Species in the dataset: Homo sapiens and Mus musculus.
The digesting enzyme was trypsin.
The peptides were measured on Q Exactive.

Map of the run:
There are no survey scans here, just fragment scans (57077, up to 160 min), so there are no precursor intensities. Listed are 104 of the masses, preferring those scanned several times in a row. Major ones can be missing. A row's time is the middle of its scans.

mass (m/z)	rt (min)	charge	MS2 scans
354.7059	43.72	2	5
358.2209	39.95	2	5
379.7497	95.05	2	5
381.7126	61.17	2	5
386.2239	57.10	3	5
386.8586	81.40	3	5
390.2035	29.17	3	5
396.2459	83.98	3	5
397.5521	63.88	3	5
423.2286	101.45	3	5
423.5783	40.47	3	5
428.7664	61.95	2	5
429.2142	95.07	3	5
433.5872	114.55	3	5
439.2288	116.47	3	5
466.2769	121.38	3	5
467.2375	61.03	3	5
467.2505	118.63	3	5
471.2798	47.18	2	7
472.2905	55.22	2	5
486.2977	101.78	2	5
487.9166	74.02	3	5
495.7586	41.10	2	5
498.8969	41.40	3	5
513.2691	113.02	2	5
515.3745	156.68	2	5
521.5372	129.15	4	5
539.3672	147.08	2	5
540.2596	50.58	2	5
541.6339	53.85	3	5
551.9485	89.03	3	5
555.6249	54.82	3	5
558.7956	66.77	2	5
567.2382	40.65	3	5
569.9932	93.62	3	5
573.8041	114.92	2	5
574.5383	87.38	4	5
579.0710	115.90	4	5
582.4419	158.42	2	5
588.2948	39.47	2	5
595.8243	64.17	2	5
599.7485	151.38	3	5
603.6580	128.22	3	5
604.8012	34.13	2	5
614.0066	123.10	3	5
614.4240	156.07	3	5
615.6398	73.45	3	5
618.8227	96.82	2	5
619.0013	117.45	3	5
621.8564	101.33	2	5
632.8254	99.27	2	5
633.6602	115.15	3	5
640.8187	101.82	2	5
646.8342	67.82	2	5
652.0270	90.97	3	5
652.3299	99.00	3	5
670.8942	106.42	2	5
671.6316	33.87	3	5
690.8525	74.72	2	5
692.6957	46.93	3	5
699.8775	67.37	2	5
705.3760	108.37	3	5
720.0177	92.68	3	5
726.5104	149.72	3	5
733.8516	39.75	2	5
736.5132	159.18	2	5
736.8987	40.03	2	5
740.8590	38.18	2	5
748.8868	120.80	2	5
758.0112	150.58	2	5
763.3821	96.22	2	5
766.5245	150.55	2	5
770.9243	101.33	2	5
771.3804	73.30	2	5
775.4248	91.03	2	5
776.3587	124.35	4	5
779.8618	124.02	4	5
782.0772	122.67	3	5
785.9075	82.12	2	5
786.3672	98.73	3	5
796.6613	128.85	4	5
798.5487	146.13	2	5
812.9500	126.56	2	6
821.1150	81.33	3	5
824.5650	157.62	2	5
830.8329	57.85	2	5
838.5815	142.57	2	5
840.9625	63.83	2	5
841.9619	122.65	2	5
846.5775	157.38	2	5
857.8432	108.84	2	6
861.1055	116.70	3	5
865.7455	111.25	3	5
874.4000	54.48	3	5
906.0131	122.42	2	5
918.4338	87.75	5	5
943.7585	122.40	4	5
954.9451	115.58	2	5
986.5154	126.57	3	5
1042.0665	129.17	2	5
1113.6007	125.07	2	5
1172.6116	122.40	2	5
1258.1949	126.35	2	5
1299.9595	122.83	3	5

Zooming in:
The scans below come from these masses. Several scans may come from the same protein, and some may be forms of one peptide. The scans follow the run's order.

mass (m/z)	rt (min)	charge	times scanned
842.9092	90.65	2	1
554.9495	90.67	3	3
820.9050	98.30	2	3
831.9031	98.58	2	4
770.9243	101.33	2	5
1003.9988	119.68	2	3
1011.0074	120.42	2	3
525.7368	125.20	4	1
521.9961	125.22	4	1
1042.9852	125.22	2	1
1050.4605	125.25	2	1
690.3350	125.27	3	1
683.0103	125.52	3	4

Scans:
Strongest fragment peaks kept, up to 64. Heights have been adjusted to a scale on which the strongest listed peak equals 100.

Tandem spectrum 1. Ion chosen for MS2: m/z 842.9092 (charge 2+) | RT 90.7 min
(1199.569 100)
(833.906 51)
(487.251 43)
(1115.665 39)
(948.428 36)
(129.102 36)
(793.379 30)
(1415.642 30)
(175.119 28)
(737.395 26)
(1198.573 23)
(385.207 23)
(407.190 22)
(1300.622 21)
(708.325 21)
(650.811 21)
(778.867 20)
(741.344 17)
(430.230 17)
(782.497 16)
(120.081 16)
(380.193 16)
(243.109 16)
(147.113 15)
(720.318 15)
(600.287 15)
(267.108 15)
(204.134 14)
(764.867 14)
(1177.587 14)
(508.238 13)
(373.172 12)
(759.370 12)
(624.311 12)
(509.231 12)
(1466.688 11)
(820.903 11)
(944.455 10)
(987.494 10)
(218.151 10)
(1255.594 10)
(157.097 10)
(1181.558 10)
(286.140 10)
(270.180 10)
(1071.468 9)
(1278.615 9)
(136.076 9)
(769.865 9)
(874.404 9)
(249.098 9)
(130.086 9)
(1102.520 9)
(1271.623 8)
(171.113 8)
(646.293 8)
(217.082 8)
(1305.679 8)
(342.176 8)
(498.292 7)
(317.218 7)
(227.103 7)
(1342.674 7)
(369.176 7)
Interpretation: VGIDTPDIDIHGPEGK, carrying a sodium ion in place of a proton (+21.982 Da) at an undetermined site
How sure: 90%
Assigned peaks:
mz,ion
147.11,y1
204.13,y2
430.23,y4
487.25,y5
624.31,y6
737.40,y7
1102.52,y10
1199.57,y11
600.29,y11^2+
1300.62,y12
650.81,y12^2+
1415.64,y13
708.33,y13^2+
764.87,y14^2+
793.38,y15^2+
157.10,b2
270.18,b3
385.21,b4
720.32,b7
948.43,b9
1198.57,b11
1255.59,b12
741.34,b14^2+
769.87,b15^2+
130.09,y1-NH3
1181.56,y11-H2O
129.10,a2
833.91,precursor-H2O^2+
171.11,int. GI
217.08,int. DT
227.10,int. PE
286.14,int. GID

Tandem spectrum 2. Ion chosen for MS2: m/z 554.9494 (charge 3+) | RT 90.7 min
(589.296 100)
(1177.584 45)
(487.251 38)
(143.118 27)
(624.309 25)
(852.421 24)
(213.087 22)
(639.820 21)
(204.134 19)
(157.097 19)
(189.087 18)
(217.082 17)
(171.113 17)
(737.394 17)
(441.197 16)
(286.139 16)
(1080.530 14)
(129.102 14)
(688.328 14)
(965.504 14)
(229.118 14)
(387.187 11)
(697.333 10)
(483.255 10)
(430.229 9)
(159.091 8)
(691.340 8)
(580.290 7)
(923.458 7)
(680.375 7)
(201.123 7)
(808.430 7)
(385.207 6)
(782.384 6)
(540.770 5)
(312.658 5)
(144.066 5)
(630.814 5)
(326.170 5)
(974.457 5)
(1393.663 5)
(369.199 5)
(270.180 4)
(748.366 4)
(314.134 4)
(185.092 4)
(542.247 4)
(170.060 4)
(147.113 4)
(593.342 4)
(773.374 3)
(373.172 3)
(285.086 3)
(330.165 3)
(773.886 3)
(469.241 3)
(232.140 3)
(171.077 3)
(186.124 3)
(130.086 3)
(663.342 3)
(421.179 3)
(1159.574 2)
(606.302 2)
Against scan 1, this peptide measures about 21.98 Da lighter. The peaks in common include scan 1's b3, b4, y1, y2, y4, y5, y6 and y7. Shifted by that mass, divided by the ion's charge: scan 1's y10 to 1080.53, y11 to 1177.58, y11^2+ to 589.30, y12^2+ to 639.82, y13 to 1393.66.
Interpretation: VGIDTPDIDIHGPEGK
How sure: 99%
Assigned peaks:
mz,ion
147.11,y1
204.13,y2
430.23,y4
487.25,y5
624.31,y6
312.66,y6^2+
737.39,y7
369.20,y7^2+
852.42,y8
965.50,y9
483.26,y9^2+
1080.53,y10
540.77,y10^2+
1177.58,y11
589.30,y11^2+
639.82,y12^2+
1393.66,y13
697.33,y13^2+
782.38,y15^2+
157.10,b2
270.18,b3
385.21,b4
130.09,y1-NH3
186.12,y2-H2O
469.24,y5-H2O
606.30,y6-H2O
1159.57,y11-H2O
580.29,y11-H2O^2+
630.81,y12-H2O^2+
688.33,y13-H2O^2+
773.37,y15-H2O^2+
129.10,a2
143.12,int. GI-CO
171.11,int. GI
185.09,int. PD-CO
189.09,int. DT-CO
201.12,int. ID-CO
213.09,int. PD
217.08,int. DT
229.12,int. ID
286.14,int. GID
314.13,int. DTP
326.17,int. PDI
330.17,int. IDT
387.19,int. GIDT
441.20,int. PDID
691.34,int. PDIDIH

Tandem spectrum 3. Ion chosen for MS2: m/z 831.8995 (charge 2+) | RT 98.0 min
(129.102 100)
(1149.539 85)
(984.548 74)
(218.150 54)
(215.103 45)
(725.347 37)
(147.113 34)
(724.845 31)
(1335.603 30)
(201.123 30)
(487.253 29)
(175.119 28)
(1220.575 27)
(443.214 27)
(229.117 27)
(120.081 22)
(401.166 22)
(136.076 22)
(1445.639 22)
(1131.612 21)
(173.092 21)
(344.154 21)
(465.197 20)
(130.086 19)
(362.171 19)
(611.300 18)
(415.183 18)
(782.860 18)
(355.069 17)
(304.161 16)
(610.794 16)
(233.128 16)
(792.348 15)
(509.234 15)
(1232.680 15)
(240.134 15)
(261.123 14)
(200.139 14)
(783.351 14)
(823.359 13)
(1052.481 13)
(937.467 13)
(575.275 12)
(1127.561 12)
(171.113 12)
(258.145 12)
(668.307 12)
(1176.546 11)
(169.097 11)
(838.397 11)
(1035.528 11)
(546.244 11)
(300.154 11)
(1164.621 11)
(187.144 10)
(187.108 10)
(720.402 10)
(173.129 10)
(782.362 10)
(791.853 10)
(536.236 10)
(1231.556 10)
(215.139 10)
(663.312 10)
Interpretation: VDIDAPDVSIEGPDAK, carrying a sodium ion in place of a proton (+21.982 Da) at an undetermined site
How sure: 90%
Assigned peaks:
mz,ion
147.11,y1
218.15,y2
487.25,y5
838.40,y8
937.47,y9
1052.48,y10
1149.54,y11
575.28,y11^2+
1220.58,y12
610.79,y12^2+
1335.60,y13
668.31,y13^2+
724.85,y14^2+
782.36,y15^2+
215.10,b2
443.21,b4
611.30,b6
1176.55,b11
1445.64,b14
129.10,y1-H2O
130.09,y1-NH3
200.14,y2-H2O
201.12,y2-NH3
187.11,a2
169.10,int. AP
229.12,int. DI
300.15,int. IDA
415.18,int. DIDA
725.35,y14^2+ isotope
782.86,y15^2+ isotope

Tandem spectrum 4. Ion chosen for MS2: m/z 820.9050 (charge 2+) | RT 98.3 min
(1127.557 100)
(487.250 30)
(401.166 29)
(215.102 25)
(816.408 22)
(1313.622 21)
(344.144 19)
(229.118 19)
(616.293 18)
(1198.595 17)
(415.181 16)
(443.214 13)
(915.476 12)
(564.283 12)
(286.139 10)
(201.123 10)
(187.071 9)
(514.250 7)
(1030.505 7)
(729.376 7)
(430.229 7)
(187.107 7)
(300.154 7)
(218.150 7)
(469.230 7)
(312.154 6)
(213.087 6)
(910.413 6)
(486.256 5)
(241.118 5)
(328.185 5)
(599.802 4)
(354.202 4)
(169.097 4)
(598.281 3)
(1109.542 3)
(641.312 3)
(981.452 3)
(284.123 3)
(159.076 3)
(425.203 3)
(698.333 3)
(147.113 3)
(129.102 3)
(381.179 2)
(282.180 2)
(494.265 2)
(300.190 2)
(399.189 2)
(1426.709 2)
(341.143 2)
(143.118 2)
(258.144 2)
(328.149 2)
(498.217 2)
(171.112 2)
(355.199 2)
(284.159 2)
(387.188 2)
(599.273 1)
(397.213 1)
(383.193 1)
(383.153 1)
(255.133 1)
Against scan 3, this peptide measures about 21.99 Da lighter. Recurring here: scan 3's b2, b4, y1, y2 and y5. Moved by the same mass, divided by the ion's charge: that scan's y8 to 816.41, y9 to 915.48, y10 to 1030.51, y11 to 1127.56, y11^2+ to 564.28.
Interpretation: VDIDAPDVSIEGPDAK
How sure: 99%
Assigned peaks:
mz,ion
147.11,y1
218.15,y2
430.23,y4
487.25,y5
616.29,y6
729.38,y7
816.41,y8
915.48,y9
1030.51,y10
1127.56,y11
564.28,y11^2+
1198.60,y12
599.80,y12^2+
1313.62,y13
1426.71,y14
215.10,b2
328.19,b3
443.21,b4
514.25,b5
129.10,y1-H2O
201.12,y2-NH3
598.28,y6-H2O
1109.54,y11-H2O
425.20,b4-H2O
187.11,a2
300.19,a3
486.26,a5
159.08,int. DA-CO
169.10,int. AP
187.07,int. DA
213.09,int. PD
229.12,int. DI
284.12,int. DAP
300.15,int. IDA
312.15,int. PDV
341.14,int. GPDA
344.14,int. DID
383.19,int. APDV
387.19,int. SIEG
399.19,int. PDVS
415.18,int. DIDA
641.31,int. PDVSIE

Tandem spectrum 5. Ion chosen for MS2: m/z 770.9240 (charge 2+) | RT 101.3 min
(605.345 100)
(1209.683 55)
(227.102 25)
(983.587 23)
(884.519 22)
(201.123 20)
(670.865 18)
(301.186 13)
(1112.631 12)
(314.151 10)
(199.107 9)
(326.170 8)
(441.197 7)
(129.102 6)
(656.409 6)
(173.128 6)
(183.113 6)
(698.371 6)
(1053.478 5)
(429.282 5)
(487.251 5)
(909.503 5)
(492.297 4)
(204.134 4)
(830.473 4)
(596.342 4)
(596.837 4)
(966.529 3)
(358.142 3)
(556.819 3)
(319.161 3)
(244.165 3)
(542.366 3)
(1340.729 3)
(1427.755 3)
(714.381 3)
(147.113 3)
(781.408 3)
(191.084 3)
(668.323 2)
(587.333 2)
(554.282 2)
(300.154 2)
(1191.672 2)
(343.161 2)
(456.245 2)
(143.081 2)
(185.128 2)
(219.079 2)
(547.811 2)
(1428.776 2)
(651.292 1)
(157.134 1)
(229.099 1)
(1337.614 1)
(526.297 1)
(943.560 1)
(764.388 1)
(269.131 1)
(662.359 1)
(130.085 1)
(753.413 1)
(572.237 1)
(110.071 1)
Interpretation: ISMPEVDLNLKGPK
How sure: 99%
Assigned peaks:
mz,ion
147.11,y1
244.17,y2
301.19,y3
429.28,y4
542.37,y5
656.41,y6
884.52,y8
983.59,y9
492.30,y9^2+
1112.63,y10
556.82,y10^2+
1209.68,y11
605.35,y11^2+
1340.73,y12
670.87,y12^2+
1427.76,y13
714.38,y13^2+
201.12,b2
129.10,y1-H2O
130.09,y1-NH3
547.81,y10-H2O^2+
1191.67,y11-H2O
596.34,y11-H2O^2+
596.84,y11-NH3^2+
183.11,b2-H2O
314.15,b3-H2O
173.13,a2
191.08,int. SM-CO
199.11,int. PE-CO
219.08,int. SM
227.10,int. PE
229.10,int. MP
326.17,int. PEV
343.16,int. DLN
358.14,int. MPE
441.20,int. PEVD
456.25,int. DLNL
554.28,int. PEVDL
668.32,int. PEVDLN

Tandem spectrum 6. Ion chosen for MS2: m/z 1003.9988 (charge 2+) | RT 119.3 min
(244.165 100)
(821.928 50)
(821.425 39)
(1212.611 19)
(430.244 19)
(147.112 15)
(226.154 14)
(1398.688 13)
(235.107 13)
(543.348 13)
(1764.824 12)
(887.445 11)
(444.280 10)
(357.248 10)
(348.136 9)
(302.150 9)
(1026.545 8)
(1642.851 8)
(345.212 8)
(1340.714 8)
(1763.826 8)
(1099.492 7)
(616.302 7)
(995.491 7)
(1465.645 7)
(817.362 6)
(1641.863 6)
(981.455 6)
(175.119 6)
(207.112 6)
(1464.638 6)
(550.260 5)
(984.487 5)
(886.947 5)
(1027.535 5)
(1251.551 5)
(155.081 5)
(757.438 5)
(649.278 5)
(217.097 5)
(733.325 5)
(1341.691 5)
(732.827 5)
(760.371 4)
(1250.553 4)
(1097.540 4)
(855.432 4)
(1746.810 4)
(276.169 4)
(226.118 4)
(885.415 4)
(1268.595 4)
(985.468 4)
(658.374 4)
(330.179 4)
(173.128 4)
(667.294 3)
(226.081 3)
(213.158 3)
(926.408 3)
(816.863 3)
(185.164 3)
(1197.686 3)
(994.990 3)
Interpretation: FSMPGFKGEGPDVDVSLPK
How sure: 99%
Assigned peaks:
mz,ion
147.11,y1
244.17,y2
357.25,y3
444.28,y4
543.35,y5
658.37,y6
757.44,y7
1026.55,y10
1212.61,y12
1340.71,y13
1641.86,y16
821.43,y16^2+
886.95,y17^2+
235.11,b2
667.29,b6
981.46,b9
1250.55,b12
1464.64,b14
732.83,b14^2+
1763.83,b17
226.15,y2-H2O
855.43,y8-NH3
217.10,b2-H2O
348.14,b3-H2O
649.28,b6-H2O
816.86,b16-H2O^2+
817.36,b16-NH3^2+
1746.81,b17-NH3
207.11,a2
994.99,precursor-H2O^2+
995.49,precursor-NH3^2+
155.08,int. PG
276.17,int. FK
302.15,int. PGF
430.24,int. PGFK
733.33,b14^2+ isotope
821.93,y16^2+ isotope
1251.55,b12 isotope
1465.65,b14 isotope
1764.82,b17 isotope

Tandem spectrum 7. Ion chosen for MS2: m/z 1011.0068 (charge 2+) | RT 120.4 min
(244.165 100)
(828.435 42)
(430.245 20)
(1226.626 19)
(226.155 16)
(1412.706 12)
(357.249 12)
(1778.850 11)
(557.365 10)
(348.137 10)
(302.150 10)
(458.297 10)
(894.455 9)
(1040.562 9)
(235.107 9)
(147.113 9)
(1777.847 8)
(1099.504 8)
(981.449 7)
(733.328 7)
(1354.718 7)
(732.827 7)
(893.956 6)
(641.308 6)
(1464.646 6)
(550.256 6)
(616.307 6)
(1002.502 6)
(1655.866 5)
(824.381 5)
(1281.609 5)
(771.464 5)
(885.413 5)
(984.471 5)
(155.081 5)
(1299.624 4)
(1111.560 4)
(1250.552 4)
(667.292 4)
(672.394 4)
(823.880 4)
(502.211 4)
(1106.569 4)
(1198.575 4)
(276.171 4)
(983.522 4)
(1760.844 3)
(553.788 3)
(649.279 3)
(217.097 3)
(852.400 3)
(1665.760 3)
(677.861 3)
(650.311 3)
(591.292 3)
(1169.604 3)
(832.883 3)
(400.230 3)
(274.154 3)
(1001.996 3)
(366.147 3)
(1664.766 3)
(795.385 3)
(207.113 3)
Interpretation: FSMPGFKGEGPDVDVTLPK
How sure: 99%
Assigned peaks:
mz,ion
147.11,y1
244.17,y2
357.25,y3
458.30,y4
557.37,y5
672.39,y6
771.46,y7
1040.56,y10
1169.60,y11
1226.63,y12
1354.72,y13
677.86,y13^2+
1655.87,y16
828.44,y16^2+
893.96,y17^2+
235.11,b2
366.15,b3
667.29,b6
795.39,b7
852.40,b8
981.45,b9
1250.55,b12
1464.65,b14
732.83,b14^2+
1664.77,b16
832.88,b16^2+
1777.85,b17
226.16,y2-H2O
217.10,b2-H2O
348.14,b3-H2O
502.21,b5-H2O
649.28,b6-H2O
823.88,b16-H2O^2+
207.11,a2
1002.00,precursor-H2O^2+
1002.50,precursor-NH3^2+
155.08,int. PG
276.17,int. FK
302.15,int. PGF
430.25,int. PGFK
616.31,int. PGFKGE
733.33,b14^2+ isotope
824.38,b16-H2O^2+ isotope
894.46,y17^2+ isotope
1665.76,b16 isotope
1778.85,b17 isotope

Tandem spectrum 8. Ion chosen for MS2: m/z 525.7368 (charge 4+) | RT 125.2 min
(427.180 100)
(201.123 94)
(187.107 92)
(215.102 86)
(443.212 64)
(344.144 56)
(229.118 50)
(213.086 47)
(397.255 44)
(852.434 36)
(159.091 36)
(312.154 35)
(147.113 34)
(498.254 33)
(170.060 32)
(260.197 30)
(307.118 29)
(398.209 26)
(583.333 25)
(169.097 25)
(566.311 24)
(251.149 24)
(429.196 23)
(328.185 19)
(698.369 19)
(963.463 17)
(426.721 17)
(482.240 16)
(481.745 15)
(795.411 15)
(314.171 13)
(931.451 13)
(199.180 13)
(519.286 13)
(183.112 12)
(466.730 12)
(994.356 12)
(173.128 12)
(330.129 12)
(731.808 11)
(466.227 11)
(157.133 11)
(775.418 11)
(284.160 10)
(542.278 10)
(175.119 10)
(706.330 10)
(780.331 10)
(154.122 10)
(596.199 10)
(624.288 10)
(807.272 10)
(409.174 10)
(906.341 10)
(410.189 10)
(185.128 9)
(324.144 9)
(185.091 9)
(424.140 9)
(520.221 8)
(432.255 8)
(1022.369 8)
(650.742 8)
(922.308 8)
Interpretation: VDIDVPDVDVQGPDWHLK with an iron(III) ion in place of three protons (+52.911 Da); the site is not settled
How sure: 90%
Assigned peaks:
mz,ion
147.11,y1
260.20,y2
397.26,y3
583.33,y4
795.41,y6
398.21,y6^2+
852.43,y7
426.72,y7^2+
520.22,y13^3+
215.10,b2
328.19,b3
443.21,b4
542.28,b5
807.27,b7
906.34,b8
566.31,y4-NH3
963.46,y8-NH3
481.75,y8-H2O^2+
482.24,y8-NH3^2+
187.11,a2
185.09,int. PD-CO
201.12,int. DI-CO
213.09,int. PD
229.12,int. DI
251.15,int. HL
312.15,int. DVP
314.17,int. VDV
324.14,int. WH
344.14,int. DID
159.09,imm. W

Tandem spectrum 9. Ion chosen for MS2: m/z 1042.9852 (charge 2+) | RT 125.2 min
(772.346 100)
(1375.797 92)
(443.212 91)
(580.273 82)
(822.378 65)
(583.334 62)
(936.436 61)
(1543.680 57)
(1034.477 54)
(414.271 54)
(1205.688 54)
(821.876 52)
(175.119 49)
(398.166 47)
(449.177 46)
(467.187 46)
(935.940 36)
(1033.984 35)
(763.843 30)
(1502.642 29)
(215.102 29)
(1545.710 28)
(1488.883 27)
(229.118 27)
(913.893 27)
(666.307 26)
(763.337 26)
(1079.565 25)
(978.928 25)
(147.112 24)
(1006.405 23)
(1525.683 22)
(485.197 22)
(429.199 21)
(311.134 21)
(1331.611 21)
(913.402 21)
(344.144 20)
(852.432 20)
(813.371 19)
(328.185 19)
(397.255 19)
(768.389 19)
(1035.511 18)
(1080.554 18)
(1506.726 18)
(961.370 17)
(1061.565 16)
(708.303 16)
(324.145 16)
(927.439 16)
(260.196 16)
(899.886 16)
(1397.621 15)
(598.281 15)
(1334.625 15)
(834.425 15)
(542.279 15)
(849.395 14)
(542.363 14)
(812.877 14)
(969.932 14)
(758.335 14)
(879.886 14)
Interpretation: no confident match

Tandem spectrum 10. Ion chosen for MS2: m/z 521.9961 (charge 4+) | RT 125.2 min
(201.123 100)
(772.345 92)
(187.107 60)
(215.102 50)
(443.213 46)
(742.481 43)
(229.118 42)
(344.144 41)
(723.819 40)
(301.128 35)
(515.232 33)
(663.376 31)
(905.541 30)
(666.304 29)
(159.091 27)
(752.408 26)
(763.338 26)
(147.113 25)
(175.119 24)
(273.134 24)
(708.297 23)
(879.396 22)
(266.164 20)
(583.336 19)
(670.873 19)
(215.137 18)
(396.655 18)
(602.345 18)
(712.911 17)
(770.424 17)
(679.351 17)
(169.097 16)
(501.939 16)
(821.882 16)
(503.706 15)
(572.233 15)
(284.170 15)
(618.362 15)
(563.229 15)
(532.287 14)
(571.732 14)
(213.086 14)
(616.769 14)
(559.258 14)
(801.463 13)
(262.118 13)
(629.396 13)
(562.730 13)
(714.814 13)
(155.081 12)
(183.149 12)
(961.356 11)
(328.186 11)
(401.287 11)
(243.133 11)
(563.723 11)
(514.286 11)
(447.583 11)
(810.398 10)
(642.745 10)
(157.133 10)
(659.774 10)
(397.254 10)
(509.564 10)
Compared with scan 8, this peptide measures about 14.96 Da lighter. The peaks in common include that scan's b2, b3, b4, y1, y3 and y4. Shifted by that mass, divided by the ion's charge: scan 8's y13^3+ to 515.23.
Interpretation: VDIDVPDVDVQGPDWHLK + a calcium ion in place of two protons (+37.947 Da) (site open)
How sure: 90%
Assigned peaks:
mz,ion
147.11,y1
397.25,y3
583.34,y4
616.77,y10^2+
666.30,y11^2+
723.82,y12^2+
772.35,y13^2+
515.23,y13^3+
821.88,y14^2+
879.40,y15^2+
215.10,b2
328.19,b3
443.21,b4
714.81,y12-H2O^2+
763.34,y13-H2O^2+
187.11,a2
344.14,int. DID
159.09,imm. W

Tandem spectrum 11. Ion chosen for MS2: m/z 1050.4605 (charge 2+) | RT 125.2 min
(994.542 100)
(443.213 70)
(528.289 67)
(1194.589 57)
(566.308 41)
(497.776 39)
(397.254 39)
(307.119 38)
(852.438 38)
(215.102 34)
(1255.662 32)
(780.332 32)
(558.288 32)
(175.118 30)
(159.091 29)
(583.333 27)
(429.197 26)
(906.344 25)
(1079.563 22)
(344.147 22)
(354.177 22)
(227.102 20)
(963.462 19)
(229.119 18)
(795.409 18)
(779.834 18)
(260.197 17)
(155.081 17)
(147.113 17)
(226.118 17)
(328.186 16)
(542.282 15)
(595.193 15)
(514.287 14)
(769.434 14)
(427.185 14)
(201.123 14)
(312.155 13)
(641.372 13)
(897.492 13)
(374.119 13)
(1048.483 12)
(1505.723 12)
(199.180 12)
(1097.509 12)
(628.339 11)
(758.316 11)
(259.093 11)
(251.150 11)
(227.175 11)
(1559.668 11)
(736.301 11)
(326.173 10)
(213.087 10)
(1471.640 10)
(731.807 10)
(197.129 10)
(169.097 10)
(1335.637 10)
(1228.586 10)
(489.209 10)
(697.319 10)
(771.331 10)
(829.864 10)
Same neutral mass as scan 8, in a different charge state and at about the same time. Shared peaks include scan 8's b5, b8, y1, y2, y3, y4, y6 and y7.
Interpretation: VDIDVPDVDVQGPDWHLK, carrying an iron(III) ion in place of three protons (+52.911 Da) at an undetermined site
How sure: 90%
Assigned peaks:
mz,ion
147.11,y1
260.20,y2
397.25,y3
583.33,y4
795.41,y6
852.44,y7
1079.56,y9
1194.59,y10
779.83,y13^2+
215.10,b2
328.19,b3
443.21,b4
542.28,b5
906.34,b8
566.31,y4-NH3
963.46,y8-NH3
514.29,a5
312.16,int. DVP
344.15,int. DID
159.09,imm. W
780.33,y13^2+ isotope

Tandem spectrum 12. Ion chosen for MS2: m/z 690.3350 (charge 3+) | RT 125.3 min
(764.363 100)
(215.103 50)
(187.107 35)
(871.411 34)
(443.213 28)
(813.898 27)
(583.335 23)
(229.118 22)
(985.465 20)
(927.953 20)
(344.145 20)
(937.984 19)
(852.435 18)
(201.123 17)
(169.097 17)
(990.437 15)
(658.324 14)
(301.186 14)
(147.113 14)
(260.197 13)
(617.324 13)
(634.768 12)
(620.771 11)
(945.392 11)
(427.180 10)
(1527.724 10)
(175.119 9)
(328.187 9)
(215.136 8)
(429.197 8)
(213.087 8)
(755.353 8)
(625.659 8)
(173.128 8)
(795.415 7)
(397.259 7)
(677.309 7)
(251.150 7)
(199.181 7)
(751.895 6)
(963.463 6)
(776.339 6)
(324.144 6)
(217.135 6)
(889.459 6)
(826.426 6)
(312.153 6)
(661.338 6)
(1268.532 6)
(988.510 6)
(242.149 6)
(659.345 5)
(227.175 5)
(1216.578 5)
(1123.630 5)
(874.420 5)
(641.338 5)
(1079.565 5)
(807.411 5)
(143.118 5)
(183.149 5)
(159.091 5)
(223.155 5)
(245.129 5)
Compared with scan 10, this peptide measures about 15.97 Da lighter. Shared peaks include scan 10's b2, b3, b4, y1, y3 and y4. Shifted by that mass, divided by the ion's charge: that scan's y11^2+ to 658.32, y13^2+ to 764.36, y14^2+ to 813.90, y15^2+ to 871.41.
Interpretation: VDIDVPDVDVQGPDWHLK plus a sodium ion in place of a proton (+21.982 Da), site not determined
How sure: 90%
Assigned peaks:
mz,ion
147.11,y1
260.20,y2
397.26,y3
583.34,y4
795.42,y6
852.44,y7
1079.57,y9
1216.58,y10
658.32,y11^2+
1527.72,y13
764.36,y13^2+
813.90,y14^2+
871.41,y15^2+
927.95,y16^2+
985.47,y17^2+
215.10,b2
328.19,b3
443.21,b4
990.44,b9
963.46,y8-NH3
755.35,y13-H2O^2+
187.11,a2
201.12,int. DI-CO
213.09,int. PD
223.16,int. HL-CO
229.12,int. DI
251.15,int. HL
312.15,int. DVP
324.14,int. WH
344.15,int. DID
427.18,int. DVPD
159.09,imm. W

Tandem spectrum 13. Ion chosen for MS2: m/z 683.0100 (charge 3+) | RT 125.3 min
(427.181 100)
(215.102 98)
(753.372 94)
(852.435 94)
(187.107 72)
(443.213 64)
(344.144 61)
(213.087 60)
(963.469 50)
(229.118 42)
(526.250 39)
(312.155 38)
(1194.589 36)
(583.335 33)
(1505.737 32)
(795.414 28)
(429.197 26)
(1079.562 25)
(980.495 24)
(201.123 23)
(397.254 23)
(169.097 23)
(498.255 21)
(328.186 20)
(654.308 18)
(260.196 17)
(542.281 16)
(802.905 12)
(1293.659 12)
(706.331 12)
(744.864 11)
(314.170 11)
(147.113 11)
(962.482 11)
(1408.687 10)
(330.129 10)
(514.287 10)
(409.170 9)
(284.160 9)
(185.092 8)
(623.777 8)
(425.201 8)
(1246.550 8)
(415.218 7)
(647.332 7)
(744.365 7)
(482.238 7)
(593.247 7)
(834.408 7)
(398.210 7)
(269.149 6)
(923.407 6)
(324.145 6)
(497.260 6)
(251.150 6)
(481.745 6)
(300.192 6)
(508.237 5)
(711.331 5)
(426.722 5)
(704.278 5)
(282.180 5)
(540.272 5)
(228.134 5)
Compared with scan 12, the neutral mass is about 21.97 Da lighter. Recurring here: scan 12's b4, y1, y2, y3, y4, y6, y7 and y9. Shifted by that mass, divided by the ion's charge: scan 12's y10 to 1194.59, y11^2+ to 647.33, y13 to 1505.74, y13^2+ to 753.37, y14^2+ to 802.91.
Interpretation: VDIDVPDVDVQGPDWHLK
How sure: 99%
Assigned peaks:
mz,ion
147.11,y1
260.20,y2
397.25,y3
583.34,y4
795.41,y6
398.21,y6^2+
852.44,y7
426.72,y7^2+
980.50,y8
1079.56,y9
1194.59,y10
1293.66,y11
647.33,y11^2+
1408.69,y12
1505.74,y13
753.37,y13^2+
802.91,y14^2+
215.10,b2
328.19,b3
443.21,b4
542.28,b5
962.48,y8-H2O
963.47,y8-NH3
481.75,y8-H2O^2+
482.24,y8-NH3^2+
744.37,y13-H2O^2+
744.86,y13-NH3^2+
425.20,b4-H2O
187.11,a2
300.19,a3
415.22,a4
514.29,a5
185.09,int. PD-CO
201.12,int. DI-CO
213.09,int. PD
228.13,int. VQ
229.12,int. DI
251.15,int. HL
312.16,int. DVP
314.17,int. VDV
324.15,int. WH
330.13,int. DVD
344.14,int. DID
427.18,int. DVPD
429.20,int. DVDV
526.25,int. PDVDV
654.31,int. PDVDVQ

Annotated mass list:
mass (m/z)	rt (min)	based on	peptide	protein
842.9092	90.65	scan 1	VGIDTPDIDIHGPEGK, carrying a sodium ion in place of a proton (+21.982 Da) at an undetermined site	AHNAK
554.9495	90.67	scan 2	VGIDTPDIDIHGPEGK	AHNAK
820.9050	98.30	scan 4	VDIDAPDVSIEGPDAK	AHNAK
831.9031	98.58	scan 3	VDIDAPDVSIEGPDAK with a sodium ion in place of a proton (+21.982 Da) (unlocalised)	AHNAK
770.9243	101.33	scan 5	ISMPEVDLNLKGPK	AHNAK
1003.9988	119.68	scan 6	FSMPGFKGEGPDVDVSLPK	AHNAK
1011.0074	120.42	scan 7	FSMPGFKGEGPDVDVTLPK	AHNAK
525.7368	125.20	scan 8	VDIDVPDVDVQGPDWHLK + an iron(III) ion in place of three protons (+52.911 Da) (site open)	AHNAK
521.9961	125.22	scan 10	VDIDVPDVDVQGPDWHLK with a calcium ion in place of two protons (+37.947 Da); the site is not settled	AHNAK
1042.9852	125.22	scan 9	unlabelled	-
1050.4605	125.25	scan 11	VDIDVPDVDVQGPDWHLK with an iron(III) ion in place of three protons (+52.911 Da) (unlocalised)	AHNAK
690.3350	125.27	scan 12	VDIDVPDVDVQGPDWHLK + a sodium ion in place of a proton (+21.982 Da) (site open)	AHNAK
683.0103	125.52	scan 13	VDIDVPDVDVQGPDWHLK	AHNAK

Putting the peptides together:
- Scans 1, 2, 3, 4, 5, 6, 7, 8, 10, 11, 12 and 13: 6 peptides of Neuroblast differentiation-associated protein AHNAK (AHNAK, Q09666). These scans cover residues 4129-4142, 4170-4187, 4324-4342, 4352-4367, 4560-4575 and 4788-4806 of its 5890 residues.